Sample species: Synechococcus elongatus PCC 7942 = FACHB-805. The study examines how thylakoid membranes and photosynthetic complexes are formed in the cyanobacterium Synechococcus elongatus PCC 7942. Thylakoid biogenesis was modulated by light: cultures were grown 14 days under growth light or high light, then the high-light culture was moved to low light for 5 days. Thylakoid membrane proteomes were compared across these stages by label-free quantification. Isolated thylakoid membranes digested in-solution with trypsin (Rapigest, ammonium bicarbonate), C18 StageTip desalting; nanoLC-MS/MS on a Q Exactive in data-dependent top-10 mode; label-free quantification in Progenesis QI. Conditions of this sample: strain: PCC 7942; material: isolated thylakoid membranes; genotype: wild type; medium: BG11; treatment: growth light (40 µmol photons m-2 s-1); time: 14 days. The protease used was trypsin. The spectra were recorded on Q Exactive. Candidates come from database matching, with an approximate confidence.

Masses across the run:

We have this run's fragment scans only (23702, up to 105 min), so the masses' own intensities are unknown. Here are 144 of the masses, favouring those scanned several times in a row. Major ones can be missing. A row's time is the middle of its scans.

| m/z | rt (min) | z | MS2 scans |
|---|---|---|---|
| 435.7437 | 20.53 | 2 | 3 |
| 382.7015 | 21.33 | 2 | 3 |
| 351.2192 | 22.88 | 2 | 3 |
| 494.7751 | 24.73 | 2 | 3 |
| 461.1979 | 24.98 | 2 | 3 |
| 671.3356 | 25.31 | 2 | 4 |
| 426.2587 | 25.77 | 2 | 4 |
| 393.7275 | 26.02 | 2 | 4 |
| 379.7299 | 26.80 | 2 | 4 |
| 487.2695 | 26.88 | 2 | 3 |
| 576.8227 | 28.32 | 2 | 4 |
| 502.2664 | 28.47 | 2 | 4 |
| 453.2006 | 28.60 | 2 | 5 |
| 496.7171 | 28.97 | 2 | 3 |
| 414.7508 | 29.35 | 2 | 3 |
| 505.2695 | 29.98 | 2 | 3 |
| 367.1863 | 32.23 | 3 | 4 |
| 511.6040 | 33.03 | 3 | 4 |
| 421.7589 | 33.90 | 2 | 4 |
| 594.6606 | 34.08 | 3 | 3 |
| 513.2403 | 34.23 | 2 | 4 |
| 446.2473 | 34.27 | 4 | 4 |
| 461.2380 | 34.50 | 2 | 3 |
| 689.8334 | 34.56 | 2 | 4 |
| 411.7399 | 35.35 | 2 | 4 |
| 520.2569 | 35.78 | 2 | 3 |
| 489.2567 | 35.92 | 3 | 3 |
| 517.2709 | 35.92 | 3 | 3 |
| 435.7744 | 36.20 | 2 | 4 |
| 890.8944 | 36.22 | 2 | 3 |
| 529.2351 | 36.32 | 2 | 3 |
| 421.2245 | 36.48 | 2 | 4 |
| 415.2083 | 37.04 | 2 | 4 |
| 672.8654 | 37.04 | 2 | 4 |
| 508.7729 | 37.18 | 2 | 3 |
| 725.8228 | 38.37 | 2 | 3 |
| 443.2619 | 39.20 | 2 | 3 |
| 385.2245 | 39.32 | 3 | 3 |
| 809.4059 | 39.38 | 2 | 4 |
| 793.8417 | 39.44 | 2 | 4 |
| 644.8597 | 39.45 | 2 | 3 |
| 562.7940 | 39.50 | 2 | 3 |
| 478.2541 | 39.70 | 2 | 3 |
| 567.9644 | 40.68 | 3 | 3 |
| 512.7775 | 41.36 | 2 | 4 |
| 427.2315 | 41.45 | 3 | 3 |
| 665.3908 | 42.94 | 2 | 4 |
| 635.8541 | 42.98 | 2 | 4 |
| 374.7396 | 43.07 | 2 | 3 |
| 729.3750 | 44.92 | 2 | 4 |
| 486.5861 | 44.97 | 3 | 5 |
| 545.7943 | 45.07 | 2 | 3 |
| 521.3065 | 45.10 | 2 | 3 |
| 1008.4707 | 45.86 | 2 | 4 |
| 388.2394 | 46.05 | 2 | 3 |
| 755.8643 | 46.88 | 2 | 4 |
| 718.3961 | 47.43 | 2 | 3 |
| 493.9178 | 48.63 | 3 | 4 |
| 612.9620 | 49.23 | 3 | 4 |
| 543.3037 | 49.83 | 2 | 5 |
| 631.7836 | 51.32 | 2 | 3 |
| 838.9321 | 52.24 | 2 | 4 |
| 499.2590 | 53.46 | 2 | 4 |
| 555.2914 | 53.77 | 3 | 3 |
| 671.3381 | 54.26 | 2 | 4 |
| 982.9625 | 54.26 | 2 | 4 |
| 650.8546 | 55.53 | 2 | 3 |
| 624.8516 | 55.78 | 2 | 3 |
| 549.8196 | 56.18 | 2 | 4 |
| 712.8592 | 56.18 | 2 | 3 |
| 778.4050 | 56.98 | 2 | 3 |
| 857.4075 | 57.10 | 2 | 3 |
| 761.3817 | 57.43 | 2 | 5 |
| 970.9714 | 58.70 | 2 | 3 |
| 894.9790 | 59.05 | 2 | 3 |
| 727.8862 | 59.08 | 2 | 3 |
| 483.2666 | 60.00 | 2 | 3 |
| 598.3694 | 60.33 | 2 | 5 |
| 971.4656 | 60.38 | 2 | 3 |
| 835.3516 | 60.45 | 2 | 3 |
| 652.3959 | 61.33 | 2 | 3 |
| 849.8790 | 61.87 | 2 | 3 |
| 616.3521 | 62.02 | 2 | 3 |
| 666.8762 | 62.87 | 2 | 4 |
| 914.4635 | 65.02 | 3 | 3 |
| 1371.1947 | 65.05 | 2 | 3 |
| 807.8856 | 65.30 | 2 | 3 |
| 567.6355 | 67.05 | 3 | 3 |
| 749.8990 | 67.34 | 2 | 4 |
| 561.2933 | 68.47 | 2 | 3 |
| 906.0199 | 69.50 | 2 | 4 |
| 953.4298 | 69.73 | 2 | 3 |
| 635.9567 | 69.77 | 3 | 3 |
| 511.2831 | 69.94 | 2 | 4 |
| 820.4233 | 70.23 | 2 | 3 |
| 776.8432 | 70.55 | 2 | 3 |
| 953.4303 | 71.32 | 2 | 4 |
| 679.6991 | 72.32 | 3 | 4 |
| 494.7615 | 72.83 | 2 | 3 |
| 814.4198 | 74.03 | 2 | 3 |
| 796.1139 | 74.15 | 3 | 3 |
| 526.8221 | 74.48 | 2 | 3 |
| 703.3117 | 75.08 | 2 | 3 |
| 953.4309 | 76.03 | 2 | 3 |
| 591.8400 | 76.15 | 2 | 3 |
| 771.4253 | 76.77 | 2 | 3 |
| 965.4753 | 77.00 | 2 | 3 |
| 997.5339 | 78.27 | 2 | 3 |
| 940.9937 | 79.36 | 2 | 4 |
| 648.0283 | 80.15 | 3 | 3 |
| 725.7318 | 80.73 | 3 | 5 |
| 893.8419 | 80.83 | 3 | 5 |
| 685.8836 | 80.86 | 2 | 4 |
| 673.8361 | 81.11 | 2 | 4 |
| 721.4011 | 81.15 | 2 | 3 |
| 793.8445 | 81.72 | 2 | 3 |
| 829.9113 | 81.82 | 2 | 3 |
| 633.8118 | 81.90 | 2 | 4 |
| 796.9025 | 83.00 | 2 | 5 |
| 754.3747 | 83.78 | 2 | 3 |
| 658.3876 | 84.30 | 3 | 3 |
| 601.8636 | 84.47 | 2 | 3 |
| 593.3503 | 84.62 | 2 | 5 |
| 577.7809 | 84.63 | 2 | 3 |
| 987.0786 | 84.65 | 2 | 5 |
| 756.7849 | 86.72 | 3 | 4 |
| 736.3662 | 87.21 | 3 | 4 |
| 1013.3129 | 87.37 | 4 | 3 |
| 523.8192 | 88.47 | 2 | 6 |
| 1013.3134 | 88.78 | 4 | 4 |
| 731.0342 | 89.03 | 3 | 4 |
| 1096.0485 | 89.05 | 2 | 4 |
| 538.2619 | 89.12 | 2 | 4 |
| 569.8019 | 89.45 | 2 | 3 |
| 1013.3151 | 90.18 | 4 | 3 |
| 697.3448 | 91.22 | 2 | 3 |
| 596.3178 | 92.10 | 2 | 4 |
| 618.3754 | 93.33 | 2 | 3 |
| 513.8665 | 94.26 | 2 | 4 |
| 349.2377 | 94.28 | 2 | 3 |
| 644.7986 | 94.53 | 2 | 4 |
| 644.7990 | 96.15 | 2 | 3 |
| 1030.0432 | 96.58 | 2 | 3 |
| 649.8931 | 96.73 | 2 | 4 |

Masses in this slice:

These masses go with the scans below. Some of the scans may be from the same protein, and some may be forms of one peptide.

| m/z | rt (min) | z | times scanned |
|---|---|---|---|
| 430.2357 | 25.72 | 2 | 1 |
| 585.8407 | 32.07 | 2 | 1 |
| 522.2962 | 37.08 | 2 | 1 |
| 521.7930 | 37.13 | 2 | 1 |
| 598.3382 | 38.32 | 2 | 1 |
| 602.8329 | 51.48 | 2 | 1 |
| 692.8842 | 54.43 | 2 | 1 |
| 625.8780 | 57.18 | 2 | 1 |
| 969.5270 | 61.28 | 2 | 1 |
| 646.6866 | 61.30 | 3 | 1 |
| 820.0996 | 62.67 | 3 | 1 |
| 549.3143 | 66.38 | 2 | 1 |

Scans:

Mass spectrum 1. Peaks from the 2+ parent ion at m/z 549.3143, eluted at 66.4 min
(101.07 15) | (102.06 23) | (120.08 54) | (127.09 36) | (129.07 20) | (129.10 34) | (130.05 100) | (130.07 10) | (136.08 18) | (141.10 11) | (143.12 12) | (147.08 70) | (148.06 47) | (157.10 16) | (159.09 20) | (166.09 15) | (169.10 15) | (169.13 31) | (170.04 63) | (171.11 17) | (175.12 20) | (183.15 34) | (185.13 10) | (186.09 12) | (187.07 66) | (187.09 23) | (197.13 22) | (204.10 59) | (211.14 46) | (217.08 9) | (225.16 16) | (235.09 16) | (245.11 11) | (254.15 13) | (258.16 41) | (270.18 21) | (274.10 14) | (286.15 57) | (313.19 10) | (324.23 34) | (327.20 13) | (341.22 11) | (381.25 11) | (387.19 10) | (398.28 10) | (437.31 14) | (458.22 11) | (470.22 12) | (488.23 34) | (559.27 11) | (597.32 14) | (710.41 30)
Interpreted peaks: none
Shortlist: no reliable match

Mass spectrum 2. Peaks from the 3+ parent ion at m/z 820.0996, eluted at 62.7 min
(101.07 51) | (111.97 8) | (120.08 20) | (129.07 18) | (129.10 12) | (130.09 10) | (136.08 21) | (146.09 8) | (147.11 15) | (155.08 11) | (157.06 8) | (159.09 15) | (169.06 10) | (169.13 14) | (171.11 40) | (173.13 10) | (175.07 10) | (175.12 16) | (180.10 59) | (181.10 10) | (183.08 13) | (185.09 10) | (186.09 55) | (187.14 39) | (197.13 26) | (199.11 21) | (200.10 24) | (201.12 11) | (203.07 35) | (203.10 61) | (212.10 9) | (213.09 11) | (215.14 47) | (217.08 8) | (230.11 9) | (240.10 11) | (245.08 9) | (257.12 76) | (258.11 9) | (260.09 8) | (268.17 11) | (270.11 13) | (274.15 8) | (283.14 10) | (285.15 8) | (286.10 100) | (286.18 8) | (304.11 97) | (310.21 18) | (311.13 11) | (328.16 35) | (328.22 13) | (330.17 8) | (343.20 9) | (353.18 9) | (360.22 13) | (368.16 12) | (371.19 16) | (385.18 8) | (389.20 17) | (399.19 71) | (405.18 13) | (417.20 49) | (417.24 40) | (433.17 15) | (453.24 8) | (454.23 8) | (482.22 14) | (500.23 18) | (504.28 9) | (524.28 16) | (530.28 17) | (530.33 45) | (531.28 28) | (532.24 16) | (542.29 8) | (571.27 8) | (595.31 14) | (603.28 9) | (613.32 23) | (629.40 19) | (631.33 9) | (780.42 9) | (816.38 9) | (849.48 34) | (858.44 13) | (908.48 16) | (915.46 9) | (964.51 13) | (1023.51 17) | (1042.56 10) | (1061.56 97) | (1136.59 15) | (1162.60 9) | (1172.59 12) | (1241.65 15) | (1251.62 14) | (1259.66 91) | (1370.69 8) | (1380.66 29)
Interpreted peaks:
mz,ion
101.07,imm. Q
129.07,int. AG
129.10,y1-H2O
130.09,y1-NH3
136.08,imm. Y
147.11,y1
171.11,int. LG
175.07,a2
181.10,int. PT-H2O
185.09,int. PD-CO
186.09,int. GQ
187.14,int. TI-CO
197.13,int. TI-H2O
199.11,int. PT
200.10,int. QA
203.07,b2
213.09,int. PD
215.14,int. TI
217.08,int. DT
257.12,int. AGQ
268.17,int. TLA-H2O
270.11,int. PDG
285.15,int. LGN
286.10,b3-H2O
286.18,int. TLA
304.11,b3
310.21,int. TII-H2O
328.16,int. QAQ
328.22,int. TII
330.17,int. DTI
343.20,y3-NH3
360.22,y3
385.18,int. GQAQ
389.20,a4
399.19,b4-H2O
417.20,b4
417.24,y4
433.17,int. PDGY
530.28,b5
530.33,y5
531.28,y10++
532.24,int. PDGYV
613.32,b6-H2O
629.40,y6
631.33,b6
849.48,y8
964.51,y9
1061.56,y10
1162.60,y11
1241.65,y12-H2O
1259.66,y12
1370.69,y13-NH3
Shortlist:
* SDTIITLAGQAQPTPDGYVLGNVK, probability 99%
Protein: DUF4330 domain-containing protein (Synpcc7942_1932, Q31LV7)

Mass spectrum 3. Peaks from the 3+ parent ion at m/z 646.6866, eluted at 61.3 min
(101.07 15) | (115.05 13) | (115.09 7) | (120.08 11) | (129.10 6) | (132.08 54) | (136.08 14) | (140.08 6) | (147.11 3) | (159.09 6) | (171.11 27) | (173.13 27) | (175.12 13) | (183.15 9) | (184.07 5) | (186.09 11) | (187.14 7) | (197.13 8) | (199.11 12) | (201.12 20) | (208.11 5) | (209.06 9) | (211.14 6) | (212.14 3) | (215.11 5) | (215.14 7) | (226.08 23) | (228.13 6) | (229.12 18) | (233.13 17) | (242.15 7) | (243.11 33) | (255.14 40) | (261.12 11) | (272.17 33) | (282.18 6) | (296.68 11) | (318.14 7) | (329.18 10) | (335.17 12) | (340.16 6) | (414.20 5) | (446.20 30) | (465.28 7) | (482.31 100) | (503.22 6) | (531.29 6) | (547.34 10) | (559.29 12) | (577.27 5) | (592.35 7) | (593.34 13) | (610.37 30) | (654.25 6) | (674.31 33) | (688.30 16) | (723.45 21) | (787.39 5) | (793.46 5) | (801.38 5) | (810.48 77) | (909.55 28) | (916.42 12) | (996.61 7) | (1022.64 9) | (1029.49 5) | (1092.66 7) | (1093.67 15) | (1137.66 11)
Interpreted peaks:
mz,ion
101.07,imm. Q
136.08,imm. Y
173.13,int. SI-CO
175.12,y1
183.15,int. PL-CO
186.09,int. GQ
201.12,int. SI
211.14,int. PL
215.11,a2
226.08,b2-NH3
229.12,int. ID
233.13,int. PY-CO
242.15,int. QI
243.11,b2
255.14,y2-NH3
261.12,int. PY
272.17,y2
318.14,int. PYG
329.18,int. SIQ
340.16,b3
414.20,int. GQID
446.20,int. QPYG
465.28,y4-NH3
482.31,y4
503.22,b4
559.29,int. PYGQI
593.34,y5-NH3
610.37,y5
674.31,int. PYGQID
688.30,b6
723.45,y6
793.46,y7-NH3
801.38,b7
810.48,y7
909.55,y8
916.42,b8
1022.64,y9
1029.49,b9
1137.66,y10
Shortlist:
* NQPYGQIDLVSIQPLPR, probability 99%
Protein: DUF4330 domain-containing protein (Synpcc7942_1932, Q31LV7)

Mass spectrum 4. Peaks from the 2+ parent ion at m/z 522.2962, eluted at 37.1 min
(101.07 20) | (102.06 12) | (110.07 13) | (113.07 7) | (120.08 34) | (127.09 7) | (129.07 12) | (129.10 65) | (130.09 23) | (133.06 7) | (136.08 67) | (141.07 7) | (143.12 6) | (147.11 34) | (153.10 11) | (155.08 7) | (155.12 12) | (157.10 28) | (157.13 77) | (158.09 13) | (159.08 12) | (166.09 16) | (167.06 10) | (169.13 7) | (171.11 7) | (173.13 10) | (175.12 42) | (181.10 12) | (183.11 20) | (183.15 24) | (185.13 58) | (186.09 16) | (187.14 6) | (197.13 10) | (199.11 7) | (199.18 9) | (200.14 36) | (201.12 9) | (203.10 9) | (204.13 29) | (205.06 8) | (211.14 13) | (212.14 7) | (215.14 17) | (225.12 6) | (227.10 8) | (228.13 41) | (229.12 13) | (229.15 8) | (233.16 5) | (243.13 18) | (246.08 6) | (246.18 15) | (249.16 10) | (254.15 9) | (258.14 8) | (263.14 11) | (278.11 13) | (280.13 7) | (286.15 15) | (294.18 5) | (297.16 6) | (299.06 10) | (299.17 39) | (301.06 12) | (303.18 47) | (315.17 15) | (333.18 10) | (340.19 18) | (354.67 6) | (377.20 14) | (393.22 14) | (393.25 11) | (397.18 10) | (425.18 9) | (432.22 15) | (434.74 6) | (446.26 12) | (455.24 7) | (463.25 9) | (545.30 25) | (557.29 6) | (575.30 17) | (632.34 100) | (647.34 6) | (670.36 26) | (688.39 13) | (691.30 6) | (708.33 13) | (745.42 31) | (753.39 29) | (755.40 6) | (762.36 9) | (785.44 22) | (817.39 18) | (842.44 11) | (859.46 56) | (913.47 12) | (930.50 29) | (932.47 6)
Interpreted peaks:
mz,ion
102.06,imm. E
129.10,a2
130.09,y1-NH3
147.11,y1
157.10,b2
204.13,y2
258.14,b3
315.17,y3-H2O
333.18,y3
393.22,y7++
434.74,y8-H2O++
446.26,y4
463.25,y9-H2O++
557.29,y5-H2O
575.30,y5
688.39,y6
785.44,y7
Shortlist:
* VGTPIELEGK picked at isotope +1, probability 99%
Protein: DUF4330 domain-containing protein (Synpcc7942_1932, Q31LV7)

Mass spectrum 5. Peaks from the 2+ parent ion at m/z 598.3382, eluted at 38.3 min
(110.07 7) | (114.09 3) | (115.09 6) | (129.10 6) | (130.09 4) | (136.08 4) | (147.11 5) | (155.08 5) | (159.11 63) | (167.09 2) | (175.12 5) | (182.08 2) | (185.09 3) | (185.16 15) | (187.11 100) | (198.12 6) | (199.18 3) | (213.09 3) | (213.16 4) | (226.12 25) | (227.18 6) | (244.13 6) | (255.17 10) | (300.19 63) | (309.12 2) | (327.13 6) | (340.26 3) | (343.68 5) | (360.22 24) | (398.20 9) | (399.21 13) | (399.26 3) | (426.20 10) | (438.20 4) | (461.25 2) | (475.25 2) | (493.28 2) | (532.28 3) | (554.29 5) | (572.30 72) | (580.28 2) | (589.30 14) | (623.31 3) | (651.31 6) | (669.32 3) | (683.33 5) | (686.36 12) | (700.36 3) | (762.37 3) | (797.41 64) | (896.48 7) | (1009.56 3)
Interpreted peaks:
mz,ion
129.10,y1-H2O
130.09,y1-NH3
147.11,y1
159.11,a2
185.09,int. PD-CO
185.16,int. VL-CO
187.11,b2
198.12,int. PQ-CO
213.09,int. PD
213.16,int. VL
226.12,int. PQ
300.19,b3
327.13,int. PDGG
360.22,y4
399.21,y8++
399.26,b4
426.20,int. PDGGV
438.20,int. PQPD
475.25,y5
554.29,y6-H2O
572.30,y6
683.33,y7-NH3
700.36,y7
797.41,y8
896.48,y9
1009.56,y10
Shortlist:
* SVLVPQPDGGVK, probability 99%
Protein: DUF4330 domain-containing protein (Synpcc7942_1932, Q31LV7)

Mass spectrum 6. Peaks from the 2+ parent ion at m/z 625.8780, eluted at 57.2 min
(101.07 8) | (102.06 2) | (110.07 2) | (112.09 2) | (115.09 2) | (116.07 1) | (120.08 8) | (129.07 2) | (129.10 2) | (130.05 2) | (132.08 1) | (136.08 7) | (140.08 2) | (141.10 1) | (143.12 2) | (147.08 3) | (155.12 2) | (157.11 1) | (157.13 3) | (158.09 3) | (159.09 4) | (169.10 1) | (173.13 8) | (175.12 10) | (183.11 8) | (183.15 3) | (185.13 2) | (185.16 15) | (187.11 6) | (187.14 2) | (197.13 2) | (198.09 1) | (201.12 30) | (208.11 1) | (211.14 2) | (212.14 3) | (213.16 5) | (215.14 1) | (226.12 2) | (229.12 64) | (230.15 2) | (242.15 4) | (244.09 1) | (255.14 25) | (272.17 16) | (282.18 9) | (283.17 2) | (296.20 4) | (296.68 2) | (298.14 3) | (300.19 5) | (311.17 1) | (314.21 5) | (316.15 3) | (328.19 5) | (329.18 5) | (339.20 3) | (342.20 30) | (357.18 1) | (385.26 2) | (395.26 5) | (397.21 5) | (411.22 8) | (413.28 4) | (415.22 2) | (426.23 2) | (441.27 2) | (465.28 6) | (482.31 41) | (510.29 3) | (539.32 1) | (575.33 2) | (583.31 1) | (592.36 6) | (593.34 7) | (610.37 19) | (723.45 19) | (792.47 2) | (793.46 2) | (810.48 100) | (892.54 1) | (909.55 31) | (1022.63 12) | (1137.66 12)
Against scan 3, this peptide measures about 687.30 Da lighter. Recurring here: that scan's y2, y4, y5, y6, y7, y8, y9 and y10. Shifted by that mass: scan 3's b8 to 229.12 (b2 here), b9 to 342.20 (b3 here).
Interpreted peaks:
mz,ion
101.07,imm. Q
112.09,imm. R-NH3
157.11,y1-H2O
158.09,y1-NH3
169.10,int. VS-H2O
175.12,y1
183.15,int. PL-CO
185.16,int. LV-CO
187.11,int. VS
201.12,a2
211.14,int. PL
213.16,int. LV
226.12,int. QP
229.12,b2
242.15,int. IQ
255.14,y2-NH3
272.17,y2
282.18,int. LVS-H2O
300.19,int. LVS
311.17,int. SIQ-H2O
314.21,a3
328.19,int. DLV
329.18,int. SIQ
339.20,int. IQP
342.20,b3
385.26,y3
413.28,a4
415.22,int. DLVS
426.23,int. SIQP
441.27,b4
465.28,y4-NH3
482.31,y4
510.29,b5-H2O
593.34,y5-NH3
610.37,y5
723.45,y6
792.47,y7-H2O
793.46,y7-NH3
810.48,y7
909.55,y8
1022.63,y9
1137.66,y10
Shortlist:
* IDLVSIQPLPR, probability 99%
Protein: DUF4330 domain-containing protein (Synpcc7942_1932, Q31LV7)

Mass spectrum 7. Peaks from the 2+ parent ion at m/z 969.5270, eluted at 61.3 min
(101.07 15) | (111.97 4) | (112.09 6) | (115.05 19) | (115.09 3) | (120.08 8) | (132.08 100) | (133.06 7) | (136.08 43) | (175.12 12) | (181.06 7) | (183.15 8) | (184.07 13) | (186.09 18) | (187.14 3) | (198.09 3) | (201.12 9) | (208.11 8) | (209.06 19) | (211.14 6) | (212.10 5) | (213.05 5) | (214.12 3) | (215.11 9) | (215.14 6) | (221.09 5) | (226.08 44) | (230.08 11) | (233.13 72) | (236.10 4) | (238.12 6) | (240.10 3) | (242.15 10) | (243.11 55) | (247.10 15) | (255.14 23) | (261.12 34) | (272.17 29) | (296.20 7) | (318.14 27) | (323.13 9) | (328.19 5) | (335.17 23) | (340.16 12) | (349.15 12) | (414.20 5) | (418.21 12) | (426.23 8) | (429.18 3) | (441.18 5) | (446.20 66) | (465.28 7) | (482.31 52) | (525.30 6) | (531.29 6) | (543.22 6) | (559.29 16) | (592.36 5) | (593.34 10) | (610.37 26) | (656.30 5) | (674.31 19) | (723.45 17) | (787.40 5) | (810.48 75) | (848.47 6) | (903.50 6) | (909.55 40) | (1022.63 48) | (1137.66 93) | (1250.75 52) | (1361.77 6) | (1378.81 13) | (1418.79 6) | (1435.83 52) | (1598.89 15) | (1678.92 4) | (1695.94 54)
The same neutral mass as scan 3, at another charge and at about the same time. Shared peaks include scan 3's y2, y4, y5, y6, y7, y8, y9 and y10.
Interpreted peaks:
mz,ion
101.07,imm. Q
112.09,imm. R-NH3
136.08,imm. Y
175.12,y1
183.15,int. PL-CO
186.09,int. GQ
201.12,int. SI
211.14,int. PL
215.11,a2
221.09,int. YG
226.08,b2-NH3
233.13,int. PY-CO
242.15,int. QI
243.11,b2
255.14,y2-NH3
261.12,int. PY
272.17,y2
318.14,int. PYG
323.13,b3-NH3
328.19,int. DLV
340.16,b3
349.15,int. YGQ
414.20,int. GQID
426.23,int. SIQP
446.20,int. QPYG
465.28,y4-NH3
482.31,y4
543.22,b5-NH3
559.29,int. PYGQI
593.34,y5-NH3
610.37,y5
674.31,int. PYGQID
723.45,y6
810.48,y7
848.47,y15++
903.50,y16-H2O++
909.55,y8
1022.63,y9
1137.66,y10
1250.75,y11
1361.77,y12-NH3
1378.81,y12
1418.79,y13-NH3
1435.83,y13
1598.89,y14
1678.92,y15-NH3
1695.94,y15
Shortlist:
* NQPYGQIDLVSIQPLPR, probability 99%
Protein: DUF4330 domain-containing protein (Synpcc7942_1932, Q31LV7)

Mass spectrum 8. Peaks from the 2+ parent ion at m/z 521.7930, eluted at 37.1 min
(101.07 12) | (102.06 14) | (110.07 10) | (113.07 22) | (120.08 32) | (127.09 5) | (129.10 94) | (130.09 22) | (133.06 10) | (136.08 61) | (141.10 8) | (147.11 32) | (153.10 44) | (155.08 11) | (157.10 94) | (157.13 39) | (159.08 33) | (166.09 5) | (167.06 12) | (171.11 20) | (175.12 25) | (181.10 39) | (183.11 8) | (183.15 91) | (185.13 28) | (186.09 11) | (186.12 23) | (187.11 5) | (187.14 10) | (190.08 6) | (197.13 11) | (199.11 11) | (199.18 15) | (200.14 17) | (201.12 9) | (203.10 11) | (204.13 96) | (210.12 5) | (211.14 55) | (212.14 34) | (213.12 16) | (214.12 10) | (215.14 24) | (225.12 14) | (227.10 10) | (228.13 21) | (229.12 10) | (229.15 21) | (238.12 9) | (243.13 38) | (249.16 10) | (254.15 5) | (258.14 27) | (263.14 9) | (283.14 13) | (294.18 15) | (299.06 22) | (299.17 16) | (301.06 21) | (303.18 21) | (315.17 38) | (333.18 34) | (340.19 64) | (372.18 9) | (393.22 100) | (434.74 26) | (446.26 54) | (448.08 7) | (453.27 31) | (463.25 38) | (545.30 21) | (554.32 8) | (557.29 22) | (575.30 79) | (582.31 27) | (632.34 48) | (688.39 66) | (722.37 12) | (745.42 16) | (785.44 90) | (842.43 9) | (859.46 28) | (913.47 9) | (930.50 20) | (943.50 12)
Interpreted peaks:
mz,ion
102.06,imm. E
129.10,a2
130.09,y1-NH3
147.11,y1
157.10,b2
159.08,int. GT
171.11,int. TP-CO
181.10,int. TP-H2O
183.15,int. PI-CO
186.12,y2-H2O
187.11,y2-NH3
199.11,int. TP
204.13,y2
211.14,int. PI
215.14,int. IE-CO
225.12,int. IE-H2O
243.13,int. IE
258.14,b3
315.17,y3-H2O
333.18,y3
340.19,int. PIE
372.18,int. ELE
393.22,y7++
434.74,y8-H2O++
446.26,y4
453.27,int. PIEL
463.25,y9-H2O++
557.29,y5-H2O
575.30,y5
582.31,int. PIELE
688.39,y6
785.44,y7
943.50,y9
Shortlist:
* VGTPIELEGK, probability 99%
Protein: DUF4330 domain-containing protein (Synpcc7942_1932, Q31LV7)

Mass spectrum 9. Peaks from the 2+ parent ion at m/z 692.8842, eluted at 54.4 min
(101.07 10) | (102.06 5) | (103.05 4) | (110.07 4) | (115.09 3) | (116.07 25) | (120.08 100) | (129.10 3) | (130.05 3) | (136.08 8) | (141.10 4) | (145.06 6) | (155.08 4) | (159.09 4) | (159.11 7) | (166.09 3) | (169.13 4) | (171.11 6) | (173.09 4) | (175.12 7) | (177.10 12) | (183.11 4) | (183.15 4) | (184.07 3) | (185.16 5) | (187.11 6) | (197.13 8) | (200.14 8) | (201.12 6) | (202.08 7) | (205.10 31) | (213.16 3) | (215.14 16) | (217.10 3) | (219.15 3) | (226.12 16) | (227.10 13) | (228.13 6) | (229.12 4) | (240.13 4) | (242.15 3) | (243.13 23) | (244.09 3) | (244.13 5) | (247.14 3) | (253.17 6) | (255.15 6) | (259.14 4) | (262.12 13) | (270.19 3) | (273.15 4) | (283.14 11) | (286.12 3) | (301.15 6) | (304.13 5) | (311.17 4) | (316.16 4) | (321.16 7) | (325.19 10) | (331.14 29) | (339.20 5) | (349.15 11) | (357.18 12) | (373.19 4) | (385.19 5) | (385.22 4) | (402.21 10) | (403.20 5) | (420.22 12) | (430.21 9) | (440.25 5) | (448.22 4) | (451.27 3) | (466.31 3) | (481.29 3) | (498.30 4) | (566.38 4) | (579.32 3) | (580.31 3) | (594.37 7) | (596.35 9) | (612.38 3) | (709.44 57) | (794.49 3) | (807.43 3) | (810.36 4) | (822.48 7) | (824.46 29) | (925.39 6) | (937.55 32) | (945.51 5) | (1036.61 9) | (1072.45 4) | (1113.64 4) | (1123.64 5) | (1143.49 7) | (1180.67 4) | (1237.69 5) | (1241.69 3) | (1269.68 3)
Interpreted peaks:
mz,ion
101.07,imm. Q
116.07,y1
120.08,imm. F
145.06,int. GS
159.11,int. SV-CO
169.13,int. PV-CO
177.10,a2
184.07,int. GGS-H2O
185.16,int. VI-CO
187.11,int. SV
197.13,int. PV
200.14,int. VQ-CO
201.12,int. ID-CO
202.08,int. GGS
205.10,b2
213.16,int. VI
226.12,y2-H2O
227.10,y2-NH3
228.13,int. VQ
229.12,int. ID
244.13,y2
262.12,b3
270.19,int. IR
301.15,int. GGSV
321.16,a4
325.19,y3-H2O
331.14,b4-H2O
349.15,b4
385.22,int. DIR
420.22,a5
430.21,b5-H2O
440.25,y4
448.22,b5
466.31,int. IRPV
481.29,int. RPVQ
498.30,int. IDIR
579.32,y5-NH3
596.35,y5
709.44,y6
807.43,y7-NH3
824.46,y7
937.55,y8
945.51,b9
1036.61,y9
1123.64,y10
1180.67,y11
1237.69,y12
1241.69,a12
1269.68,b12
Shortlist:
* FGGSVIDIRPVQP, probability 99%
Protein: DUF4330 domain-containing protein (Synpcc7942_1932, Q31LV7)

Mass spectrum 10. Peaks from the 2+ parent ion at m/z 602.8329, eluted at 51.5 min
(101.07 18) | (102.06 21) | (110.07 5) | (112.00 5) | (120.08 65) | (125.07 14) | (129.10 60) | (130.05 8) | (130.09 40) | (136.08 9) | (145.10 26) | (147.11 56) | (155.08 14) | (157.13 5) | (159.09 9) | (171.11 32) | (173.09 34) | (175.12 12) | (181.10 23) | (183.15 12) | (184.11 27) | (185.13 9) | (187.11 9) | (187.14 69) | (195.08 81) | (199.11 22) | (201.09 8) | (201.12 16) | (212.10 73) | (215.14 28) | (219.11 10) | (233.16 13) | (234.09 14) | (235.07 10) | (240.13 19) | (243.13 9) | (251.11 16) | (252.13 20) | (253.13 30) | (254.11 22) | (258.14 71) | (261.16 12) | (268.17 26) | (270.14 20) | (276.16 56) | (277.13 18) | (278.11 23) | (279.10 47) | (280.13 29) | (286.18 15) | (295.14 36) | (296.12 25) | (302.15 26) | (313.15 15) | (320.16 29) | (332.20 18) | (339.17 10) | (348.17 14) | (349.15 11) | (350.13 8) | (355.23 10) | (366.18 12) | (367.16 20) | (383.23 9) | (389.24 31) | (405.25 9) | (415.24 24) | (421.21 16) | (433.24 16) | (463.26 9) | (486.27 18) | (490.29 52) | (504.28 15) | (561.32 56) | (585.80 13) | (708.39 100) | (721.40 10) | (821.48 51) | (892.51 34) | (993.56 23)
Interpreted peaks:
mz,ion
102.06,imm. E
120.08,imm. F
129.10,y1-H2O
130.09,y1-NH3
145.10,int. TA-CO
147.11,y1
155.08,int. TA-H2O
157.13,int. AL-CO
171.11,int. PT-CO
173.09,int. TA
181.10,int. PT-H2O
184.11,a2
185.13,int. AL
187.14,int. TI-CO
195.08,b2-NH3
199.11,int. PT
212.10,b2
215.14,int. TI
219.11,int. FA
233.16,int. LF-CO
243.13,int. IE
252.13,int. PTA-H2O
258.14,y2-H2O
261.16,int. LF
268.17,int. TAL-H2O
270.14,int. PTA
276.16,y2
286.18,int. TAL
295.14,b3-H2O
296.12,b3-NH3
302.15,int. FAT-H2O
313.15,b3
320.16,int. FAT
332.20,int. ALF
366.18,b4-H2O
367.16,b4-NH3
383.23,int. PTAL
389.24,y3
433.24,int. TALF
490.29,y4
561.32,y5
708.39,y6
821.48,y7
892.51,y8
993.56,y9
Shortlist:
* NPTALFATIEK, probability 99%
Protein: DUF4330 domain-containing protein (Synpcc7942_1932, Q31LV7)

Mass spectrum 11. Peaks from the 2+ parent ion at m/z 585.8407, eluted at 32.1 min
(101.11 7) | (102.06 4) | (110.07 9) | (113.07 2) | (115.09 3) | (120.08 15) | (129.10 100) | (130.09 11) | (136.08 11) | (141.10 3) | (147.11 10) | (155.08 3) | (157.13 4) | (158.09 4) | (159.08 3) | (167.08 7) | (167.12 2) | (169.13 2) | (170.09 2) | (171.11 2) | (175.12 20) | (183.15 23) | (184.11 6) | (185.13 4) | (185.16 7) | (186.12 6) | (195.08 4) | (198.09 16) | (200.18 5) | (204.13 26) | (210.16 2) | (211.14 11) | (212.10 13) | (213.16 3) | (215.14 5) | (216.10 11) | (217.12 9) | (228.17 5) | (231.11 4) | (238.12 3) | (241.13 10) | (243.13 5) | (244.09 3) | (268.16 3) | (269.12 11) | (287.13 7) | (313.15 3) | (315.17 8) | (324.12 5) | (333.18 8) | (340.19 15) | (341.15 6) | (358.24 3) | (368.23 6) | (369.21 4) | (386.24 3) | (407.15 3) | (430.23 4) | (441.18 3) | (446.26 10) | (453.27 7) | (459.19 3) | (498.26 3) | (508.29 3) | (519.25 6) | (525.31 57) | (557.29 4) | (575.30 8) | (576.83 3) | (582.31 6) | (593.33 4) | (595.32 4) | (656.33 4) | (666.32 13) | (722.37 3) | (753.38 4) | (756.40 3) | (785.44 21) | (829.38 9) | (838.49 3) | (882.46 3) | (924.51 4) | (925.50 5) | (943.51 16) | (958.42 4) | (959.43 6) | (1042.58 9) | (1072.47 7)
Against scan 8, the neutral mass is about 128.10 Da heavier. The peaks in common include scan 8's y1, y2, y3, y4, y5, y7 and y9. Moved by the same mass: that scan's b3 to 386.24 (b4 here).
Interpreted peaks:
mz,ion
101.11,a1
102.06,imm. E
129.10,y1-H2O
130.09,y1-NH3
147.11,y1
186.12,y2-H2O
200.18,a2
204.13,y2
210.16,b2-H2O
211.14,b2-NH3
228.17,b2
268.16,b3-NH3
315.17,y3-H2O
333.18,y3
340.19,int. PIE
358.24,a4
368.23,b4-H2O
369.21,b4-NH3
386.24,b4
446.26,y4
453.27,int. PIEL
557.29,y5-H2O
575.30,y5
576.83,precursor-H2O++
582.31,int. PIELE
785.44,y7
838.49,b8
925.50,y9-H2O
943.51,y9
1042.58,y10
Shortlist:
* KVGTPIELEGK, probability 99%
Protein: DUF4330 domain-containing protein (Synpcc7942_1932, Q31LV7)

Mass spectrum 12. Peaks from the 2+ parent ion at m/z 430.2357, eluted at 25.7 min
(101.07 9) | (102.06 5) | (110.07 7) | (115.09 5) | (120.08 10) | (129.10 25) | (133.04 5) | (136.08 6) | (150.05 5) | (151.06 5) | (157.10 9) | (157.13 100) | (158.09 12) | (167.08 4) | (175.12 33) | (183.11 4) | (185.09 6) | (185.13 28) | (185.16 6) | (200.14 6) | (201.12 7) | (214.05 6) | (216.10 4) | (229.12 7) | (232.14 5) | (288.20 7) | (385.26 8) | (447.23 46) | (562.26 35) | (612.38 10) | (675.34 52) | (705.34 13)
Interpreted peaks:
mz,ion
101.07,imm. Q
157.13,a2
158.09,y1-NH3
175.12,y1
185.13,b2
201.12,int. LD-CO
216.10,int. SQ
229.12,int. LD
232.14,y2
447.23,y4
562.26,y5
675.34,y6
Shortlist:
* AILDSQGR, probability 90%
Protein: DUF4330 domain-containing protein (Synpcc7942_1932, Q31LV7)

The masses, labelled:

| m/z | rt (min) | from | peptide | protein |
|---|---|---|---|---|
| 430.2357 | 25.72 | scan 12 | AILDSQGR | DUF4330 domain-containing protein (Q31LV7) |
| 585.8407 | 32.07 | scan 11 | KVGTPIELEGK | DUF4330 domain-containing protein (Q31LV7) |
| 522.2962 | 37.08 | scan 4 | VGTPIELEGK picked at isotope +1 | DUF4330 domain-containing protein (Q31LV7) |
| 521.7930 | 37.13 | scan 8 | VGTPIELEGK | DUF4330 domain-containing protein (Q31LV7) |
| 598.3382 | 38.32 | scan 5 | SVLVPQPDGGVK | DUF4330 domain-containing protein (Q31LV7) |
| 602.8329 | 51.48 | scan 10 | NPTALFATIEK | DUF4330 domain-containing protein (Q31LV7) |
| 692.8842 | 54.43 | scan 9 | FGGSVIDIRPVQP | DUF4330 domain-containing protein (Q31LV7) |
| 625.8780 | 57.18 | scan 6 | IDLVSIQPLPR | DUF4330 domain-containing protein (Q31LV7) |
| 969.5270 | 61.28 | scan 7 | NQPYGQIDLVSIQPLPR | DUF4330 domain-containing protein (Q31LV7) |
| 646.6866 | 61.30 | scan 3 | NQPYGQIDLVSIQPLPR | DUF4330 domain-containing protein (Q31LV7) |
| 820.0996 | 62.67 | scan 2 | SDTIITLAGQAQPTPDGYVLGNVK | DUF4330 domain-containing protein (Q31LV7) |
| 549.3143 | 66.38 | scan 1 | unknown | - |

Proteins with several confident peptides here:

- Scans 2, 3, 4, 5, 6, 7, 8, 9, 10, 11 and 12: 9 peptides of DUF4330 domain-containing protein (Synpcc7942_1932, Q31LV7). These scans cover residues 2-9, 65-75, 85-113, 126-149, 151-161 and 165-177 of its 177 residues.